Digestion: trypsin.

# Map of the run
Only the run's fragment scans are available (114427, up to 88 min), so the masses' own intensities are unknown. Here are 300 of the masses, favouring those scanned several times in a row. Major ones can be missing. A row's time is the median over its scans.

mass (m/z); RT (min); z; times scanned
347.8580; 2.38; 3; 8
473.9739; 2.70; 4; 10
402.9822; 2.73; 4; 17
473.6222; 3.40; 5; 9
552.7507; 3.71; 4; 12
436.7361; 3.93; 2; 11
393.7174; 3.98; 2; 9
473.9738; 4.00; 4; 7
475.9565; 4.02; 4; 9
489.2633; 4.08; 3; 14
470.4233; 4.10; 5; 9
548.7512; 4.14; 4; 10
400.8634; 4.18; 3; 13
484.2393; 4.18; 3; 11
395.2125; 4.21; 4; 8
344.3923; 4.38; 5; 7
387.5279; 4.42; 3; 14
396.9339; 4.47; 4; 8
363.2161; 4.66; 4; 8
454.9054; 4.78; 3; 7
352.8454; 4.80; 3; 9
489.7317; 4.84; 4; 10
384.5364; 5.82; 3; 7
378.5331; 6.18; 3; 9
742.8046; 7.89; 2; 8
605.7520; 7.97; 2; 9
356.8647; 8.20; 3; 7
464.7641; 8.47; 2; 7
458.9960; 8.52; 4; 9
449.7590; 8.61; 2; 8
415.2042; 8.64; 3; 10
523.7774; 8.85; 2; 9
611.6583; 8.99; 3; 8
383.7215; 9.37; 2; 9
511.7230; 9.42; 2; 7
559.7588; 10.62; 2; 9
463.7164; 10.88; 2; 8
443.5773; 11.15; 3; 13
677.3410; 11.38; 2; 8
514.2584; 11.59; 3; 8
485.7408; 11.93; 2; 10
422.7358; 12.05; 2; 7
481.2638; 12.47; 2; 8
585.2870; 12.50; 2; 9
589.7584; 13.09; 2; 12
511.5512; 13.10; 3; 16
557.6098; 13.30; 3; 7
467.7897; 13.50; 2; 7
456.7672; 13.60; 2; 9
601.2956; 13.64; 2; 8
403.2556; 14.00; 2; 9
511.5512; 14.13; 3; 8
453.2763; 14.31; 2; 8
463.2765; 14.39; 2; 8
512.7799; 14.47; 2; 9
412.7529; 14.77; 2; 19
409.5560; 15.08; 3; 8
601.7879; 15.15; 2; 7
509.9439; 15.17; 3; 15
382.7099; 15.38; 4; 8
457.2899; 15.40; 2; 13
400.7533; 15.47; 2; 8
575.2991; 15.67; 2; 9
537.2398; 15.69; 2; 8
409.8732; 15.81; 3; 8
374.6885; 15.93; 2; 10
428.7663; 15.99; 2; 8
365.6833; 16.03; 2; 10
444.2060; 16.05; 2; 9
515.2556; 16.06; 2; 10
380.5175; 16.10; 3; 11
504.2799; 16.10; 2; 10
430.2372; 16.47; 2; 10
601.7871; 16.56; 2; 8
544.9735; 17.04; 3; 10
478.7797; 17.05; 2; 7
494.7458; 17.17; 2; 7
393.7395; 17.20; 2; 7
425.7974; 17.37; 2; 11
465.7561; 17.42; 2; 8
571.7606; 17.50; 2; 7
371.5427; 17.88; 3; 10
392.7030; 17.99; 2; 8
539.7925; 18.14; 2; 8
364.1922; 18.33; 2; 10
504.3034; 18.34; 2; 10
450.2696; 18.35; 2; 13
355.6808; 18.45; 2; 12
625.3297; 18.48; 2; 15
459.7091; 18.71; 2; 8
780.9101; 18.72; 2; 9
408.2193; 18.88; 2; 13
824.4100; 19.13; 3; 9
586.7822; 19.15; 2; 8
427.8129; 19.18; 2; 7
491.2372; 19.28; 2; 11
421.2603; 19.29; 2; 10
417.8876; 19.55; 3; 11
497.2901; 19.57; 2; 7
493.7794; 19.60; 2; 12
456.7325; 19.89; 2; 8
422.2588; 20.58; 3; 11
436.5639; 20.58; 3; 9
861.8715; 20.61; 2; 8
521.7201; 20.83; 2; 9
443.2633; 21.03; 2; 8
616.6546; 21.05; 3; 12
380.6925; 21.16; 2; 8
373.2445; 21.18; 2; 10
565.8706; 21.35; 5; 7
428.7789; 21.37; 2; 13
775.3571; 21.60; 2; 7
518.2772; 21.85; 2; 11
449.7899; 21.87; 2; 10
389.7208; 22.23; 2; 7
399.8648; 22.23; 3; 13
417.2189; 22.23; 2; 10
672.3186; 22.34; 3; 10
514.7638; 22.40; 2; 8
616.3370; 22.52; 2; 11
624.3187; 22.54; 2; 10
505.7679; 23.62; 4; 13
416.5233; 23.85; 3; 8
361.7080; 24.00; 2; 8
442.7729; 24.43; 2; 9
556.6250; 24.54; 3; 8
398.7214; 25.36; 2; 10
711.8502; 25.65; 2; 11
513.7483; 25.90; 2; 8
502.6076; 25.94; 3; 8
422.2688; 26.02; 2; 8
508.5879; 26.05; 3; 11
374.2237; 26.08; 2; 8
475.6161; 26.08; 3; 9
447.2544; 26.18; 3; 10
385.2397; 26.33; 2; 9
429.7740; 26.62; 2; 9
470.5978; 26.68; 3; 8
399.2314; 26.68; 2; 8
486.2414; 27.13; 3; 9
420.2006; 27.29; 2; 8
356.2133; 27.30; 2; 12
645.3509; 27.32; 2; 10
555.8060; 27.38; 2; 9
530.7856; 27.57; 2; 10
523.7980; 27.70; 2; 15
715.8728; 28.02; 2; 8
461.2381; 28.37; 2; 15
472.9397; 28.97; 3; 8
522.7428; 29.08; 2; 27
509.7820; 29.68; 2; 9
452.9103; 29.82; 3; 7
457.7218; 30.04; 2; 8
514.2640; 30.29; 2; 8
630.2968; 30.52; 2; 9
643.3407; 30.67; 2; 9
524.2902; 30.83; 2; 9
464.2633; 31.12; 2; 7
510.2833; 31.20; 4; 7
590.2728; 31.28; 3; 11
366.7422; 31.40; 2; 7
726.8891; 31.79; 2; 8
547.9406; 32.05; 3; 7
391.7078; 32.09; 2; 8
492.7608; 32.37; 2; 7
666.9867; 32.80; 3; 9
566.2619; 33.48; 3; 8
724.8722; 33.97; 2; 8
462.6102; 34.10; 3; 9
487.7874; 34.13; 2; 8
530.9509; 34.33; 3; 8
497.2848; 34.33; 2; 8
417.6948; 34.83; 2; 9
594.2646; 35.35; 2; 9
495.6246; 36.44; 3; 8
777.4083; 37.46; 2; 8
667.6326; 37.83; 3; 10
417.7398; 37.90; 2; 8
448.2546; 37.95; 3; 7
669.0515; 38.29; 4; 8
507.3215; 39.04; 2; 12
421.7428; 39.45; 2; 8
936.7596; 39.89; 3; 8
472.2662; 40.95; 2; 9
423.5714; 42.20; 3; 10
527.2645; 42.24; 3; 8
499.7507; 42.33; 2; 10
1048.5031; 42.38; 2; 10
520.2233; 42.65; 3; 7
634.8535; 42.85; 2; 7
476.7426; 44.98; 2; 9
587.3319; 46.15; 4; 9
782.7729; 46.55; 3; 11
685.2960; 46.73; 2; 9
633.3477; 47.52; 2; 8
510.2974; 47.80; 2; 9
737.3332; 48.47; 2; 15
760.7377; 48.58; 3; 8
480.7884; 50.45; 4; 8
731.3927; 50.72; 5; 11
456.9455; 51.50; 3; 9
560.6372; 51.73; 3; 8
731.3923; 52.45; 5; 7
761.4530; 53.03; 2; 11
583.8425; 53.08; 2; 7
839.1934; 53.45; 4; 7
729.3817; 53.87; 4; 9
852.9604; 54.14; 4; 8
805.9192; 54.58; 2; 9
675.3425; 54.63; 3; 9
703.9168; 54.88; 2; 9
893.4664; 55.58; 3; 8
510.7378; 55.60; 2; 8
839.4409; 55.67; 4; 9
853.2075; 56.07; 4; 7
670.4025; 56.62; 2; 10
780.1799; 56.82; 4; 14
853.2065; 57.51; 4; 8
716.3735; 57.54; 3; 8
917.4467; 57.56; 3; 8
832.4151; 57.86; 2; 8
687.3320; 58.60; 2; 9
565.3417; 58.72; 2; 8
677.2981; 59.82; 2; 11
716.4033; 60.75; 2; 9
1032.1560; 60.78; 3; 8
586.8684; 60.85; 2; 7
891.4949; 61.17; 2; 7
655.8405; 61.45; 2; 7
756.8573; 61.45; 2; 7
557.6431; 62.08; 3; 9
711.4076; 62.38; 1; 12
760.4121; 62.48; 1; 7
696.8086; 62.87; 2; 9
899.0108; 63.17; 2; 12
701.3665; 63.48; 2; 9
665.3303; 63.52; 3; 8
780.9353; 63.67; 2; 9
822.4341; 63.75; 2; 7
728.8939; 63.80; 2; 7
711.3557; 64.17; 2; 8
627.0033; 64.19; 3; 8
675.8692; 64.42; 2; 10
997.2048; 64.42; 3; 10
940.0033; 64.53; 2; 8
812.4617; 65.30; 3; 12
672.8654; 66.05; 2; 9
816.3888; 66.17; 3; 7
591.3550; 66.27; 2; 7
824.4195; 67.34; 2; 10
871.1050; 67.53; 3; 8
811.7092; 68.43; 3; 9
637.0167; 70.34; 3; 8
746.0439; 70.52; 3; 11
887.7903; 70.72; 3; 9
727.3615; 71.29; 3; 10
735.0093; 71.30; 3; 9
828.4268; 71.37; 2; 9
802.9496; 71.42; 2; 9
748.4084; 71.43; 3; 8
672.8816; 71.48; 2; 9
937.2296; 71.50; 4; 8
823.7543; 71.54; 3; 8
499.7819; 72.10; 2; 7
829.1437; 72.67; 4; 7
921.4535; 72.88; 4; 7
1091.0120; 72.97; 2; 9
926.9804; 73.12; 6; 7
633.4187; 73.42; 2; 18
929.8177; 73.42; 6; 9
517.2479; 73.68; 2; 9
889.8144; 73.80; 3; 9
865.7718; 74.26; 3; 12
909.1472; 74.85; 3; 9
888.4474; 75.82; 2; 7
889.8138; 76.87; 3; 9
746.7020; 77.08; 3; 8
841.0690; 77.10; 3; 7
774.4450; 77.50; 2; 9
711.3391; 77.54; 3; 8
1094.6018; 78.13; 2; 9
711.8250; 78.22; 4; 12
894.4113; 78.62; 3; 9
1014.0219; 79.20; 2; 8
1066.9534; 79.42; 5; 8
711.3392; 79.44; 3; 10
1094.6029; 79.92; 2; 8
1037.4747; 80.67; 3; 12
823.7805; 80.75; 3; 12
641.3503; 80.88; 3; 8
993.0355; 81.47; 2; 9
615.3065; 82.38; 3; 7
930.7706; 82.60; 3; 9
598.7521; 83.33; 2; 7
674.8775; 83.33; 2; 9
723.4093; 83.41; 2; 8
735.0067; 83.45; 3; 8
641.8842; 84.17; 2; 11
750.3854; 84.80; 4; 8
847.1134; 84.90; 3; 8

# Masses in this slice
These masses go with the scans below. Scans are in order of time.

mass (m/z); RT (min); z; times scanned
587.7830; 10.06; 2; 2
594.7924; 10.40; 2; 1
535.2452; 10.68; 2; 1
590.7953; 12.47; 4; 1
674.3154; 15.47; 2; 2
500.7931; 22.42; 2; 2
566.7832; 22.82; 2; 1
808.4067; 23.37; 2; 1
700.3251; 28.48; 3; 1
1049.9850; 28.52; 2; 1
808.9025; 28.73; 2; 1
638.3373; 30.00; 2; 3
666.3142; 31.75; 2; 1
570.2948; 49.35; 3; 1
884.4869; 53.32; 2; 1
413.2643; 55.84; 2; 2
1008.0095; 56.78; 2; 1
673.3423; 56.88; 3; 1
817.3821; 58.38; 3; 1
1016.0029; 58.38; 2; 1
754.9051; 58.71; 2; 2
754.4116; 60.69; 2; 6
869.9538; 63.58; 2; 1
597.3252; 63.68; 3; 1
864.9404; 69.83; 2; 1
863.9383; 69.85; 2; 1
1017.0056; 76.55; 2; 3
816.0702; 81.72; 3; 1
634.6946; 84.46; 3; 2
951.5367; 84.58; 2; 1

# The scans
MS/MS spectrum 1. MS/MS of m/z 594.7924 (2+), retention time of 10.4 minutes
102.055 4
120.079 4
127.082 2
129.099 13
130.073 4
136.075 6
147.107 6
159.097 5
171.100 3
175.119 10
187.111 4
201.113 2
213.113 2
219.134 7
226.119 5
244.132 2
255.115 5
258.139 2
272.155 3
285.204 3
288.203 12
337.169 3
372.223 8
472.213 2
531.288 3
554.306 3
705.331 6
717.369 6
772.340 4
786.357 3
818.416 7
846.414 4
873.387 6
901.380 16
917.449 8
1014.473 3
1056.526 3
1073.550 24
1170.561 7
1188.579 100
Hits:
  DRAEWNEIR (99%)
Fragment assignments:
y1	175.119
y2	288.203
y4	531.288
y5	717.369
y6	846.414
y7	917.449
y8	1073.550
b4	472.213
b6	772.340
b7	901.380
b8	1014.473
y8-17	1056.526
a7	873.387
parent	1188.579
E immonium	102.055

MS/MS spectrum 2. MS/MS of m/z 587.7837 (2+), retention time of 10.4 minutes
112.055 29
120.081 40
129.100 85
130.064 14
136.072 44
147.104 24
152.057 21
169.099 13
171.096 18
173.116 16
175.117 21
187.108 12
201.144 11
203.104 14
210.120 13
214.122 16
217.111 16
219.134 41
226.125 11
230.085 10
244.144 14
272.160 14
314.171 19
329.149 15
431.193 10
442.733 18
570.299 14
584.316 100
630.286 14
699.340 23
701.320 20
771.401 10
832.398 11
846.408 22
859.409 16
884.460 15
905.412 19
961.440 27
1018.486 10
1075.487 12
Hits:
  VNDFDPTNPR (90%)
Fragment assignments:
y1	175.117
y5	584.316
y6	699.340
y7	846.408
y8	961.440
y9	1075.487
b2	214.122
b3	329.149
F immonium	120.081

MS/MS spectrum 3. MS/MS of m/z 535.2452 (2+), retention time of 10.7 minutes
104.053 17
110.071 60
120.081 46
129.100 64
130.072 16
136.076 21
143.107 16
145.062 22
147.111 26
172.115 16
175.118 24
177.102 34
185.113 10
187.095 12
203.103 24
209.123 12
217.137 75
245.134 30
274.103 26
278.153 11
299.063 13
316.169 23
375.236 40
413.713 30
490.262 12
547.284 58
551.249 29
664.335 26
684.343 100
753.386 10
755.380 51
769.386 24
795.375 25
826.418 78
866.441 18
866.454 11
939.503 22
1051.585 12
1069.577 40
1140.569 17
Hits:
  SGEMLSGEMK at M+1 (90%)
Fragment assignments:
y1	147.111
y2	278.153
y5	551.249
y6	664.335
y7	795.375
b2	145.062
b3	274.103
M immonium	104.053

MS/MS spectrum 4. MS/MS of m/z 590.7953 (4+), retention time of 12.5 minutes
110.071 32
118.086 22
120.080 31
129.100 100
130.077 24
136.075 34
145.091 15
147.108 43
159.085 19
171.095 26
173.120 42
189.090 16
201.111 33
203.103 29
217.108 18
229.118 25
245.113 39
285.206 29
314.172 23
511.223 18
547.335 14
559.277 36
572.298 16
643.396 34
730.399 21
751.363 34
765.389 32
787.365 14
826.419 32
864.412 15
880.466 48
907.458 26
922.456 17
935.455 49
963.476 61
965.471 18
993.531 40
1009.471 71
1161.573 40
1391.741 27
Hits:
  NSHATPSNSATTLIHSAELHNR at M+2 (60%)
Fragment assignments:
y7	826.419
y8	963.476
y12	1391.741
b5	511.223
H immonium	110.071

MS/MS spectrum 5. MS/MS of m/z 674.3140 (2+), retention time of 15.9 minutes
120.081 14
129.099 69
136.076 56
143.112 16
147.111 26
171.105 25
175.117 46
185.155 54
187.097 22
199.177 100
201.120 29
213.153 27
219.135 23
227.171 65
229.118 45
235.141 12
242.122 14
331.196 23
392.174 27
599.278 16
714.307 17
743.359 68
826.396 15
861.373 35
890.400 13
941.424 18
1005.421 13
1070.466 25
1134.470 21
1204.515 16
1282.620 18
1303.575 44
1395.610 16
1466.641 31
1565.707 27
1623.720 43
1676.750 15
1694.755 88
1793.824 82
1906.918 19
Hits:
  VLEDM[+15.9949]PNWNGR at M+1 (90%)
Fragment assignments:
y1	175.117
y6	743.359
y7	890.400
y8	1005.421
y9	1134.470
y7-64	826.396
y8-64	941.424
y9-64	1070.466

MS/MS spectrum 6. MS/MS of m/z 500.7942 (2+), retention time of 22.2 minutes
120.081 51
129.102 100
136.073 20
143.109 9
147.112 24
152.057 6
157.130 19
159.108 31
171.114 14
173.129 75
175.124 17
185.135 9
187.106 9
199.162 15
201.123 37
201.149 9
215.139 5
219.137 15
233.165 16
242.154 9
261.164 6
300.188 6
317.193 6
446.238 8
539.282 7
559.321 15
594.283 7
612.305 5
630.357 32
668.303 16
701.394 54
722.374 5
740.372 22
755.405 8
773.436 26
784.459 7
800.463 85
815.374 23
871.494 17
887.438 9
Hits:
  TVVAALEAAR (99%)
Fragment assignments:
y3	317.193
y4	446.238
y5	559.321
y6	630.357
y7	701.394
y8	800.463
b2	201.123
b3	300.188
a2	173.129

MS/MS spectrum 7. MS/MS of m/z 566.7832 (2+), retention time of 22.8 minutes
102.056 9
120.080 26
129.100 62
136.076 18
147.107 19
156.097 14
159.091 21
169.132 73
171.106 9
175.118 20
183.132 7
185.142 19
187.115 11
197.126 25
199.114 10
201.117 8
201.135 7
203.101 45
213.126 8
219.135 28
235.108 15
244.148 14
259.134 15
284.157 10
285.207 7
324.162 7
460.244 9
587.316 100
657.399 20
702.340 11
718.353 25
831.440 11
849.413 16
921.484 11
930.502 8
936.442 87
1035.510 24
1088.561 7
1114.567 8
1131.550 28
Hits:
  PVSFDPESVR (99%)
Fragment assignments:
y1	175.118
y5	587.316
y6	702.340
y7	849.413
y8	936.442
y9	1035.510
b2	197.126
b3	284.157
a2	169.132
int SF	235.108
E immonium	102.056
F immonium	120.080

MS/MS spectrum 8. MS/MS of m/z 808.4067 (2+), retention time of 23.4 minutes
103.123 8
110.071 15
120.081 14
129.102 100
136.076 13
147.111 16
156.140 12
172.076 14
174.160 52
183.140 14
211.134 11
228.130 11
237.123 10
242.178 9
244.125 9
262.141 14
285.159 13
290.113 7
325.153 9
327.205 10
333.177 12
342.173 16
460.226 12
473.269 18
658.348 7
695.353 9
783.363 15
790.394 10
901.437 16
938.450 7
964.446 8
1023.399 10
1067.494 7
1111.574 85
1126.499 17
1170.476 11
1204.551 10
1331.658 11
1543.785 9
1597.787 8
Hits:
  NGLGYPINEANPAASK (90%)
Fragment assignments:
y1	147.111
y5	473.269
y7	658.348
y9	901.437
y11	1111.574
y13	1331.658
b3	285.159
b4	342.173
y1-18	129.102
b4-17	325.153
b11-17	1126.499
Y immonium	136.076

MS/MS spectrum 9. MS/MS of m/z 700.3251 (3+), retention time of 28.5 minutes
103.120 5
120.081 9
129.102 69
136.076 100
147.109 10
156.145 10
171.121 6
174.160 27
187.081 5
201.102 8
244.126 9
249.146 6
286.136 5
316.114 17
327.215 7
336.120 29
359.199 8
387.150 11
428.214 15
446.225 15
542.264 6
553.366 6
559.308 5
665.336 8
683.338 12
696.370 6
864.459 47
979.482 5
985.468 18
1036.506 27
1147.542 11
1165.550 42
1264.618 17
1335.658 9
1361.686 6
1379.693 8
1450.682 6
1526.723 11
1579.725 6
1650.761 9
Hits:
  DGYLAEDAVEGDPAHISPDK (99%)
Fragment assignments:
y4	446.225
y5	559.308
y6	696.370
y8	864.459
y9	979.482
y10	1036.506
y11	1165.550
y12	1264.618
y13	1335.658
y14	1450.682
y15	1579.725
y16	1650.761
b3	336.120
y1-18	129.102
y4-18	428.214
y11-18	1147.542
int AED	316.114
int AEDA	387.150
Y immonium	136.076

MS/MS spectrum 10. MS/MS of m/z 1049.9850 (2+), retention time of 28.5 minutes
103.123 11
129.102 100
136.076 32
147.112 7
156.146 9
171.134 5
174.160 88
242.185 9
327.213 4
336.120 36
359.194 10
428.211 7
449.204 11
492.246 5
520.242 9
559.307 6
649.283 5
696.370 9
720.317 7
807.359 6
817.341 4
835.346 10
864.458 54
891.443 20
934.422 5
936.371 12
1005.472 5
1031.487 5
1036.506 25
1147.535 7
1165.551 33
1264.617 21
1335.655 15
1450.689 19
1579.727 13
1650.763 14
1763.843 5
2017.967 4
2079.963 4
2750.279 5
The same neutral mass as scan 9, at another charge and at about the same time. The peaks in common include scan 9's y8, y10, y11, y12, y13, y14, y15 and y16.
Hits:
  DGYLAEDAVEGDPAHISPDK (99%)
Fragment assignments:
y1	147.112
y3	359.194
y5	559.307
y6	696.370
y8	864.458
y10	1036.506
y11	1165.551
y12	1264.617
y13	1335.655
y14	1450.689
y15	1579.727
y16	1650.763
y17	1763.843
b3	336.120
b4	449.204
b5	520.242
b6	649.283
b8	835.346
b9	934.422
y1-18	129.102
y4-18	428.211
y11-18	1147.535
b8-18	817.341
a5	492.246
Y immonium	136.076

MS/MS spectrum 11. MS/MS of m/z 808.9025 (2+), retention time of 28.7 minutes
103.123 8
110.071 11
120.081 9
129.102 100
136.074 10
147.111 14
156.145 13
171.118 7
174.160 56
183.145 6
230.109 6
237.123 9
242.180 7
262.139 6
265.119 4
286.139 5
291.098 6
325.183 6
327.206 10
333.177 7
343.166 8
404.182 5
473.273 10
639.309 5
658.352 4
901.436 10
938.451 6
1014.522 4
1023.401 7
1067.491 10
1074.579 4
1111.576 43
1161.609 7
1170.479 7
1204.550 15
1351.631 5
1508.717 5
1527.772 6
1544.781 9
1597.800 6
Against scan 8, this peptide measures about 0.99 Da heavier. Shared peaks include that scan's y1, y5, y7, y9 and y11. Moved by the same mass: that scan's b4 to 343.166.
Hits:
  N[+0.9840]GLGYPINEANPAASK (98%)
Fragment assignments:
y1	147.111
y5	473.273
y7	658.352
y9	901.436
y10	1014.522
y11	1111.576
b3	286.139
b4	343.166
y1-18	129.102
int PINEAN	639.309
Y immonium	136.074

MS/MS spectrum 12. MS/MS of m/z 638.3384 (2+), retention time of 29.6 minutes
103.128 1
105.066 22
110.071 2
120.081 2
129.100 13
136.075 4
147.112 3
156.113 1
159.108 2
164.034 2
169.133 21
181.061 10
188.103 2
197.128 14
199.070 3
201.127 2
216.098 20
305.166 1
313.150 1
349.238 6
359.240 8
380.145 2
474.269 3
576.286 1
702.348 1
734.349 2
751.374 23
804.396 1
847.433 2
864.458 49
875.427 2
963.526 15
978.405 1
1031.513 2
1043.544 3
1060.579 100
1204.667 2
Hits:
  SQPVLNYDALR (99%)
Fragment assignments:
y3	359.240
y4	474.269
y6	751.374
y7	864.458
y8	963.526
y9	1060.579
b2	216.098
b3	313.150
y6-17	734.349
y7-17	847.433
y9-17	1043.544
b2-17	199.070
a2	188.103
int PV-28	169.133
int PV	197.128
int PVLNYD	702.348
Y immonium	136.075

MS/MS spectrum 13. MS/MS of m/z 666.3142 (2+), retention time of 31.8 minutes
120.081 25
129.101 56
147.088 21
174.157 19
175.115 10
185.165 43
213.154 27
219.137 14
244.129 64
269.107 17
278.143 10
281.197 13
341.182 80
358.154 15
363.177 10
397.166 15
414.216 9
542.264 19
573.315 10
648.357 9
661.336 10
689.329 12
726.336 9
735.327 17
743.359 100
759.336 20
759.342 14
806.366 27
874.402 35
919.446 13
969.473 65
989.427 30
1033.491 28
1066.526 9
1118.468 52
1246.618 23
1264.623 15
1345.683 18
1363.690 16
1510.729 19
Hits:
  VLEDMPNWNGR at M+1 (90%)
Fragment assignments:
y6	743.359
y7	874.402
y8	989.427
y9	1118.468
y6-17	726.336
a2	185.165
int WNG	358.154

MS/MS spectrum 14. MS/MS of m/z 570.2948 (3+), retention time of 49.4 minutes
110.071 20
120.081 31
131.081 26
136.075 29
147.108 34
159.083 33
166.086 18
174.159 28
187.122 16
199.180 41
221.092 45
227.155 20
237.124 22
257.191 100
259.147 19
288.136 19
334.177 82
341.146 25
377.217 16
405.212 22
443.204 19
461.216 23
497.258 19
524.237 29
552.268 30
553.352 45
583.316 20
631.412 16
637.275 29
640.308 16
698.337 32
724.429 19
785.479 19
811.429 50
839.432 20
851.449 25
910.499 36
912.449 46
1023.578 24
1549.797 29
Hits:
  ASPDQWLVLDHLADK at M+1 (90%)
Fragment assignments:
y5	583.316
y6	698.337
y7	811.429
y8	910.499
y9	1023.578
y13	1549.797
a2	131.081
H immonium	110.071

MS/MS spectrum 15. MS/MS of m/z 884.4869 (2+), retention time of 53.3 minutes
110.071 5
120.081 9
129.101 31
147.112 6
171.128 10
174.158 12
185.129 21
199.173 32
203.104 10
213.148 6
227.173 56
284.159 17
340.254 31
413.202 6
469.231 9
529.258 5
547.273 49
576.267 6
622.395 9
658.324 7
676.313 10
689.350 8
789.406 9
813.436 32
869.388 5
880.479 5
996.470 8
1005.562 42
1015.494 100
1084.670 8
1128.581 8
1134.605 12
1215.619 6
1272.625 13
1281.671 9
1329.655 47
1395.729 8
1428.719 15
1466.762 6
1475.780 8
Hits:
  IILVGGSIPELEPTSDK (99%)
Fragment assignments:
y1	147.112
y5	547.273
y6	676.313
y7	789.406
y9	1015.494
y10	1128.581
y11	1215.619
y12	1272.625
y13	1329.655
y14	1428.719
b2	227.173
b3	340.254
y1-18	129.101
y5-18	529.258
b7-18	622.395
int PELE	469.231

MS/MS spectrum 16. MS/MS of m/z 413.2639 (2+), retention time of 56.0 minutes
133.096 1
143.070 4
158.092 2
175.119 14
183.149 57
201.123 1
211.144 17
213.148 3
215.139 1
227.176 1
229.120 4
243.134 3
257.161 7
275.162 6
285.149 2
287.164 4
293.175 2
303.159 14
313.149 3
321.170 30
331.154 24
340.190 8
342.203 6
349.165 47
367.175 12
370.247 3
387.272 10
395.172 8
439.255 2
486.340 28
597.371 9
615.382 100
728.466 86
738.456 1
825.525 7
Hits:
  PLEVIVR (99%)
Fragment assignments:
y1	175.119
y3	387.272
y4	486.340
y5	615.382
y6	728.466
b2	211.144
b3	340.190
b4	439.255
y1-17	158.092
y2-17	257.161
y3-17	370.247
y5-18	597.371
a2	183.149
parent	825.525
int EV-28	201.123
int LE-28	215.139
int EV	229.120
int LE	243.134
int LEV	342.203

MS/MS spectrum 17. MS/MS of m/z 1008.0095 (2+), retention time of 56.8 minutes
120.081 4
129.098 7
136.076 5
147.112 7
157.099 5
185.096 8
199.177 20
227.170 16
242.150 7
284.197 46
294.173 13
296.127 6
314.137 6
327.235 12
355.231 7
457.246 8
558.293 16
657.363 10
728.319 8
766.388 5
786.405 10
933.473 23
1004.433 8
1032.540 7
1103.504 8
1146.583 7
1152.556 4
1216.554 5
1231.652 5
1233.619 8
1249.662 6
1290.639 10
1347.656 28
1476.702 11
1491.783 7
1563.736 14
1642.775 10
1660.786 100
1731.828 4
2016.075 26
Hits:
  LLGAPSEGGSNVFEVTYFK (99%)
Fragment assignments:
y1	147.112
y3	457.246
y4	558.293
y5	657.363
y6	786.405
y7	933.473
y8	1032.540
y9	1146.583
y10	1233.619
y11	1290.639
y12	1347.656
y13	1476.702
y14	1563.736
y15	1660.786
y16	1731.828
b3	284.197
b4	355.231
y15-18	1642.775
int LGA	242.150
int PSE-18	296.127
int PSE	314.137
F immonium	120.081
Y immonium	136.076
Probable co-eluting peptide: APEALFHPSVLSLEAAGIDQTTYNSIM[+15.9949]K (3+), giving b7 766.388, y10 1216.554, b12 1249.662, b14 1491.783

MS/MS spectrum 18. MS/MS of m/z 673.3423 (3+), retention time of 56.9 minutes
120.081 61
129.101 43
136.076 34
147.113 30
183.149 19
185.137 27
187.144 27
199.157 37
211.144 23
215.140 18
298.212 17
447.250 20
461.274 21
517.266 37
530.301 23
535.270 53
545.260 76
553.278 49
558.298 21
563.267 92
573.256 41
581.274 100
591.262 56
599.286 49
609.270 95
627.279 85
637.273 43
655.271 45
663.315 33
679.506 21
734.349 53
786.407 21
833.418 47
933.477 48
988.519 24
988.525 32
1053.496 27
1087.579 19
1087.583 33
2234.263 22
Hits:
  LLGAPSEGGSNVFEVTYFK at M+3 (45%)
  LLGAPSEGGSN[+0.9840]VFEVTYFK at M+2 (15%)
A deamidated peptide is hard to tell from a heavier isotope of the unmodified one.
Fragment assignments (best match):
y1	147.113
y4	558.298
y6	786.407
y7	933.477
y1-18	129.101
F immonium	120.081
Y immonium	136.076

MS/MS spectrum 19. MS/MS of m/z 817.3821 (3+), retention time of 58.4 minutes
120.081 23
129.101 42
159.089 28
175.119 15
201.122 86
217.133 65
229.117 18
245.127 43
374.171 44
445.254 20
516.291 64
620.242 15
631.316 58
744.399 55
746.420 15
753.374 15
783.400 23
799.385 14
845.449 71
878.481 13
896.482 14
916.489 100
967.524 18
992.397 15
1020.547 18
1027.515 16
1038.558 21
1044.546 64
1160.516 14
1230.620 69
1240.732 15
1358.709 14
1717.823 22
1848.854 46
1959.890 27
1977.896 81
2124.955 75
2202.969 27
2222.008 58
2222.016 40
Hits:
  DLPFEMDDEKWQATLDAGVNR (99%)
Fragment assignments:
y1	175.119
y4	445.254
y5	516.291
y6	631.316
y7	744.399
y8	845.449
y9	916.489
y10	1044.546
y11	1230.620
y12	1358.709
y15	1717.823
y16	1848.854
y17	1977.896
y18	2124.955
y19	2222.016
b2	229.117
y10-17	1027.515
y17-18	1959.890
a2	201.122
int PF-28	217.133
int PF	245.127
int PFE	374.171
int PFEMD	620.242
F immonium	120.081
W immonium	159.089

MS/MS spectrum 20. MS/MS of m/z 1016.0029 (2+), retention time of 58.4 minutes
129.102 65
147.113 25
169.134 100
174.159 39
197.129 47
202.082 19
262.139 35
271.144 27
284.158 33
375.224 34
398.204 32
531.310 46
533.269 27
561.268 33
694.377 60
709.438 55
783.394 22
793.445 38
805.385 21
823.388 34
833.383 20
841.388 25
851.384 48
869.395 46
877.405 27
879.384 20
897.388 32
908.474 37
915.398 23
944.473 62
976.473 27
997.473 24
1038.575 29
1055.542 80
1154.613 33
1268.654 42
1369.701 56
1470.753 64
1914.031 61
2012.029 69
Hits:
  PVSNYTTNVFDVYGVIDK (99%)
Fragment assignments:
y1	147.113
y2	262.139
y3	375.224
y5	531.310
y6	694.377
y7	793.445
y8	908.474
y9	1055.542
y10	1154.613
y11	1268.654
y12	1369.701
y13	1470.753
b2	197.129
b3	284.158
b4	398.204
b5	561.268
b8	877.405
b9	976.473
y1-18	129.102
a2	169.134
a5	533.269
int SN	202.082

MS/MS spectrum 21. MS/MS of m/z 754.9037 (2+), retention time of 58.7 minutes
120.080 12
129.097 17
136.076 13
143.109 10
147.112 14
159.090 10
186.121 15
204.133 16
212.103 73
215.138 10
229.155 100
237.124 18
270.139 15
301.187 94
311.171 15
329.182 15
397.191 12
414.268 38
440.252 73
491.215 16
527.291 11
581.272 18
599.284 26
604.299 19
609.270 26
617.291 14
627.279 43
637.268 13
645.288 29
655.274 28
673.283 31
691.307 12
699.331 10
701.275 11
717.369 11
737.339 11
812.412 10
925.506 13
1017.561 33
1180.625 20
Hits:
  GGLTYN[+0.9840]DFLILPGK (85%)
Fragment assignments:
y1	147.112
y2	204.133
y3	301.187
y4	414.268
y9	1017.561
y10	1180.625
b4	329.182
b4-18	311.171
int N[+0.9840]DFL	491.215
F immonium	120.080
Y immonium	136.076

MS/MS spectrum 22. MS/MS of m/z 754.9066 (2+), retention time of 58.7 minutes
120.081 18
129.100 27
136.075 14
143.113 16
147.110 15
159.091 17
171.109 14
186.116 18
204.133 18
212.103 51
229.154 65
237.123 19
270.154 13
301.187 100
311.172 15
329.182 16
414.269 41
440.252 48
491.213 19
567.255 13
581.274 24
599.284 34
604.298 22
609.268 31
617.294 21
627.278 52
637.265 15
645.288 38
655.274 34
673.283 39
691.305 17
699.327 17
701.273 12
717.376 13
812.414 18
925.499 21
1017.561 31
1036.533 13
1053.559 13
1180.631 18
Same precursor as scan 21 and at about the same time. Shared peaks include that scan's b4, y2, y3, y4, y9 and y10.
Hits:
  GGLTYN[+0.9840]DFLILPGK (75%)
Fragment assignments:
y2	204.133
y3	301.187
y4	414.269
y9	1017.561
y10	1180.631
b4	329.182
y13-18^2	717.376
b4-18	311.172
int N[+0.9840]DFL	491.213
F immonium	120.081
Y immonium	136.075

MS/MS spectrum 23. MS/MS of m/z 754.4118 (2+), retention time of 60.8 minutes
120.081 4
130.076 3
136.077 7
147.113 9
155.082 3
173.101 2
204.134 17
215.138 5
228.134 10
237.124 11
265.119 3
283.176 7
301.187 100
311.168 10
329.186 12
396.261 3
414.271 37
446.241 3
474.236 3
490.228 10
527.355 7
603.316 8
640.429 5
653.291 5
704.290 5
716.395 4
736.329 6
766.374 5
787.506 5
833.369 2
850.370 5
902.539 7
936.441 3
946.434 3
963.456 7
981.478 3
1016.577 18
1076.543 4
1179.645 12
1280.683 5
Compared with scan 21, this peptide measures about 0.98 Da lighter. Shared peaks include that scan's b4, y1, y2, y3 and y4. Shifted by that mass: scan 21's y9 to 1016.577, y10 to 1179.645.
Hits:
  GGLTYNDFLILPGK (99%)
Fragment assignments:
y1	147.113
y2	204.134
y3	301.187
y4	414.271
y5	527.355
y7	787.506
y8	902.539
y9	1016.577
y10	1179.645
y11	1280.683
b3	228.134
b4	329.186
y3-18	283.176
y4-18	396.261
b4-18	311.168
b5-18	474.236
b7-17	704.290
b8-18	850.370
b9-18	963.456
b10-18	1076.543
int PG	155.082
int LT	215.138
int TY-28	237.124
int TY	265.119
int NDFL	490.228
F immonium	120.081
Y immonium	136.077

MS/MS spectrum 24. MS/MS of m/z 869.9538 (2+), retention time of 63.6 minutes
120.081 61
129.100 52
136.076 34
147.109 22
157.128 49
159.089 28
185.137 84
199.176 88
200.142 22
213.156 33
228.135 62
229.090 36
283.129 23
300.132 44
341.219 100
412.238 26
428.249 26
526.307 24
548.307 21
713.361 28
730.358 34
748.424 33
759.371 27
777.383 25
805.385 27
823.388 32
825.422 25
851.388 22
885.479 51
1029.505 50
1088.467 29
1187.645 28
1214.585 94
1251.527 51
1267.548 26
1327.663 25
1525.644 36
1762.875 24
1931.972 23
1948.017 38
Hits:
  AILNLGQGFFSYSPPK (90%)
Fragment assignments:
y3	341.219
y4	428.249
y7	825.422
y9	1029.505
y11	1214.585
y12	1327.663
F immonium	120.081
Y immonium	136.076

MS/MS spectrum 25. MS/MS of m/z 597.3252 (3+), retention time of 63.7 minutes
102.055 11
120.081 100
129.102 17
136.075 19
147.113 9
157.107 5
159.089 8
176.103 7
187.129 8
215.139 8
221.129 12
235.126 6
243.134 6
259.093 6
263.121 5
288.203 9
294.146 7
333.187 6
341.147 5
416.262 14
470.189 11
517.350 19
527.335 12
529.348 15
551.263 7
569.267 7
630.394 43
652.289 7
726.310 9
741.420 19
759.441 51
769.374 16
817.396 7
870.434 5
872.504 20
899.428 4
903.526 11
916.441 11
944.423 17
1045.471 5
Hits:
  VPENESLFLETLQLR at M+2 (99%)
Fragment assignments:
y2	288.203
y3	416.262
y4	529.348
y5	630.394
y6	759.441
b7	769.374
b8	916.441
y1-18	157.107
y6-18	741.420
int TL	215.139
int LE	243.134
int PEN	341.147
int PENE	470.189
E immonium	102.055
F immonium	120.081

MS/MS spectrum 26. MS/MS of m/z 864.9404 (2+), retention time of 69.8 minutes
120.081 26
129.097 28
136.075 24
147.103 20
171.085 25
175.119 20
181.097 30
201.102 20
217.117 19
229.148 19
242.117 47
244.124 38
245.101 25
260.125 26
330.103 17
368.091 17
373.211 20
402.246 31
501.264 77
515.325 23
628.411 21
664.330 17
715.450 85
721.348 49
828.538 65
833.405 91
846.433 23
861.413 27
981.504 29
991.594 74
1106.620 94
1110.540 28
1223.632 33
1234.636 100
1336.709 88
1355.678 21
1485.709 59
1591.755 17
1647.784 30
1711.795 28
Hits:
  STALMLEFLGYPDAAK at M+2 (99%)
Fragment assignments:
y5	501.264
y6	664.330
y7	721.348
y9	981.504
y10	1110.540
y11	1223.632
b3	260.125
b4	373.211
b3-18	242.117
F immonium	120.081
Y immonium	136.075

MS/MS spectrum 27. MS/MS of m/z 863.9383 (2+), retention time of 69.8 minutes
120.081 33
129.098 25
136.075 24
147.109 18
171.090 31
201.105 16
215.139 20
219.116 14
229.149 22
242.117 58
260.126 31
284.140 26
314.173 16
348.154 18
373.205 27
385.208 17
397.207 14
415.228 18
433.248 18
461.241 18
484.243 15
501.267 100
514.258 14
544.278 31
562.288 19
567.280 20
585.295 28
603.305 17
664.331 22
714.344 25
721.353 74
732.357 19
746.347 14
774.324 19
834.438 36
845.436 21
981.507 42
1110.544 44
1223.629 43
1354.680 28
Hits:
  STALMLEFLGYPDAAK (99%)
Fragment assignments:
y5	501.267
y6	664.331
y7	721.353
y8	834.438
y9	981.507
y10	1110.544
y11	1223.629
y12	1354.680
b3	260.126
b4	373.205
y5-17	484.243
b3-18	242.117
F immonium	120.081
Y immonium	136.075

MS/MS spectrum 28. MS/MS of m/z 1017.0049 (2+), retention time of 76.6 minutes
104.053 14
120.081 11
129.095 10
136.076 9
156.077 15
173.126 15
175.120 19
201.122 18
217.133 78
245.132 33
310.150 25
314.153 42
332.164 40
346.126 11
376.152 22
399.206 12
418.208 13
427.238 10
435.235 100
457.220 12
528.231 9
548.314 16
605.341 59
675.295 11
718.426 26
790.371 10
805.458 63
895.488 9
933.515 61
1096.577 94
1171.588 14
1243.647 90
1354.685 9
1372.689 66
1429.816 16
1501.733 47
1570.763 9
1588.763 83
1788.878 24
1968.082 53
Hits:
  MISLSEEFYQSLGLPYR (99%)
Fragment assignments:
y1	175.120
y3	435.235
y4	548.314
y5	605.341
y6	718.426
y7	805.458
y8	933.515
y9	1096.577
y10	1243.647
y11	1372.689
y12	1501.733
y13	1588.763
y15	1788.878
b2	245.132
b3	332.164
b7	790.371
y3-17	418.208
y11-18	1354.685
y13-18	1570.763
b3-18	314.153
b4-18	427.238
int IS	201.122
int SEE	346.126
M immonium	104.053
F immonium	120.081
Y immonium	136.076

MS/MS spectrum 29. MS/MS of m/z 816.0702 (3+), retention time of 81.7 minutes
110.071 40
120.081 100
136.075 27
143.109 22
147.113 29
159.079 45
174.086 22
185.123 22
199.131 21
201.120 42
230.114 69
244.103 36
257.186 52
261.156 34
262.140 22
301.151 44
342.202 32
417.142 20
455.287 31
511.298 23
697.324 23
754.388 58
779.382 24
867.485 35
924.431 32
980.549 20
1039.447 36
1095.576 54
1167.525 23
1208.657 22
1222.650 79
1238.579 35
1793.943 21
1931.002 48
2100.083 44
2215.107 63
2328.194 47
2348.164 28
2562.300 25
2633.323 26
Hits:
  [+42.0106]-MENVHSLADQALDLLHQNIDK (99%)
Fragment assignments:
y1	147.113
y2	262.140
y6	754.388
y7	867.485
y8	980.549
y9	1095.576
y10	1208.657
y16	1793.943
y17	1931.002
b3	417.142
b8	924.431
b9	1039.447
b10	1167.525
int LDL	342.202
int LDLL	455.287
H immonium	110.071

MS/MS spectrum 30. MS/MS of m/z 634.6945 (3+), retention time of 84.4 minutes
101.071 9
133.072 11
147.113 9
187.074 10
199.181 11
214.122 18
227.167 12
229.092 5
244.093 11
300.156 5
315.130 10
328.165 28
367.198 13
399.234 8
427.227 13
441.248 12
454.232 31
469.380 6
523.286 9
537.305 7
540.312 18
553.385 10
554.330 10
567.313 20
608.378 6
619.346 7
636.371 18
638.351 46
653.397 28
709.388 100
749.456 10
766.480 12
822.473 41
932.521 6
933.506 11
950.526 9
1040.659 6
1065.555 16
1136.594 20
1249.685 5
Hits:
  VNNVLLIADQLAAISGYK (99%)
Fragment assignments:
y1	147.113
y3	367.198
y4	454.232
y5	567.313
y6	638.351
y7	709.388
y8	822.473
y9	950.526
y10	1065.555
y11	1136.594
y12	1249.685
b3	328.165
b4	427.227
b5	540.312
b6	653.397
b7	766.480
y9-18	932.521
y9-17	933.506
b5-17	523.286
b6-17	636.371
b7-17	749.456
a4	399.234
int NN	229.092
int DQ	244.093
int IAD	300.156
int ADQ	315.130
int NNVL	441.248
Q immonium	101.071

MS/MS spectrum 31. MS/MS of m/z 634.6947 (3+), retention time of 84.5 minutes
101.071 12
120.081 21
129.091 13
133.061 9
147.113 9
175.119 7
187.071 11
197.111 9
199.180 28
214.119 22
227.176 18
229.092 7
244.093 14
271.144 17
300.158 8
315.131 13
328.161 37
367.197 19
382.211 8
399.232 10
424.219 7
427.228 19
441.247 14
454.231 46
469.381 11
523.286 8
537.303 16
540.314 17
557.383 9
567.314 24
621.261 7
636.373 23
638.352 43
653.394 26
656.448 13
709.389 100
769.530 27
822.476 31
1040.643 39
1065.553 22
The same precursor as scan 30 and at about the same time. The peaks in common include scan 30's y1, y3, y4, y5, y6, y7, y8 and y10.
Hits:
  VNNVLLIADQLAAISGYK (99%)
Fragment assignments:
y1	147.113
y3	367.197
y4	454.231
y5	567.314
y6	638.352
y7	709.389
y8	822.476
y10	1065.553
b2	214.119
b3	328.161
b4	427.228
b5	540.314
b6	653.394
b5-17	523.286
b6-17	636.373
a4	399.232
int AD	187.071
int LL-28	199.180
int LL	227.176
int NN	229.092
int DQ	244.093
int IAD	300.158
int ADQ	315.131
int NNVL	441.247
Q immonium	101.071

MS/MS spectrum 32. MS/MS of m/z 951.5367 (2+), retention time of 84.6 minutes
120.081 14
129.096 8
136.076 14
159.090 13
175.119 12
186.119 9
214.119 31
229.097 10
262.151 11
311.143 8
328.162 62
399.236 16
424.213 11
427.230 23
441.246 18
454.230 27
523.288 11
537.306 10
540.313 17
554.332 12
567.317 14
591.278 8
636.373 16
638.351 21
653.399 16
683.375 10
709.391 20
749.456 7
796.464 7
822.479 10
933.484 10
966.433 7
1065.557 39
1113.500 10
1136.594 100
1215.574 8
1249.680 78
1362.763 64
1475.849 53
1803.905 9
The same neutral mass as scan 30, in a different charge state and at about the same time. The peaks in common include scan 30's y4, y5, y6, y7, y8, y10, y11 and y12.
Hits:
  VNNVLLIADQLAAISGYK (99%)
Fragment assignments:
y4	454.230
y5	567.317
y6	638.351
y7	709.391
y8	822.479
y10	1065.557
y11	1136.594
y12	1249.680
y13	1362.763
y14	1475.849
b2	214.119
b3	328.162
b4	427.230
b5	540.313
b6	653.399
b5-17	523.288
b6-17	636.373
b7-17	749.456
a4	399.236
int NNVL	441.246
Y immonium	136.076

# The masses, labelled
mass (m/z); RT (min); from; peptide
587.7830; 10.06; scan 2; VNDFDPTNPR
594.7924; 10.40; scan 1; DRAEWNEIR
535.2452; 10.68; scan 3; SGEMLSGEMK at M+1
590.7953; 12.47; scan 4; NSHATPSNSATTLIHSAELHNR at M+2 (uncertain)
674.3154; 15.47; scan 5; VLEDM[+15.9949]PNWNGR at M+1
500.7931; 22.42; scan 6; TVVAALEAAR
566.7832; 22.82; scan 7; PVSFDPESVR
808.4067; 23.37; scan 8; NGLGYPINEANPAASK
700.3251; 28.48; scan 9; DGYLAEDAVEGDPAHISPDK
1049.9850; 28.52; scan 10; DGYLAEDAVEGDPAHISPDK
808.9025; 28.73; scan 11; N[+0.9840]GLGYPINEANPAASK
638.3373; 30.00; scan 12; SQPVLNYDALR
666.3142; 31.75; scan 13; VLEDMPNWNGR at M+1
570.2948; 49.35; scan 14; ASPDQWLVLDHLADK at M+1
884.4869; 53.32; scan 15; IILVGGSIPELEPTSDK
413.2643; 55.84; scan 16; PLEVIVR
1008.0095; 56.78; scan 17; LLGAPSEGGSNVFEVTYFK
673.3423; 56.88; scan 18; LLGAPSEGGSNVFEVTYFK at M+3 (only a guess)
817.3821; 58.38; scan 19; DLPFEMDDEKWQATLDAGVNR
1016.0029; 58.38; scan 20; PVSNYTTNVFDVYGVIDK
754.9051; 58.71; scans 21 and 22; GGLTYN[+0.9840]DFLILPGK
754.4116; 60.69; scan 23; GGLTYNDFLILPGK
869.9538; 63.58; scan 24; AILNLGQGFFSYSPPK
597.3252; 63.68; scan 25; VPENESLFLETLQLR at M+2
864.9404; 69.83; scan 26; STALMLEFLGYPDAAK at M+2
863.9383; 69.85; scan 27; STALMLEFLGYPDAAK
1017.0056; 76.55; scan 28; MISLSEEFYQSLGLPYR
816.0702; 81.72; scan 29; [+42.0106]-MENVHSLADQALDLLHQNIDK
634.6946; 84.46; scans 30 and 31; VNNVLLIADQLAAISGYK
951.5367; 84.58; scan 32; VNNVLLIADQLAAISGYK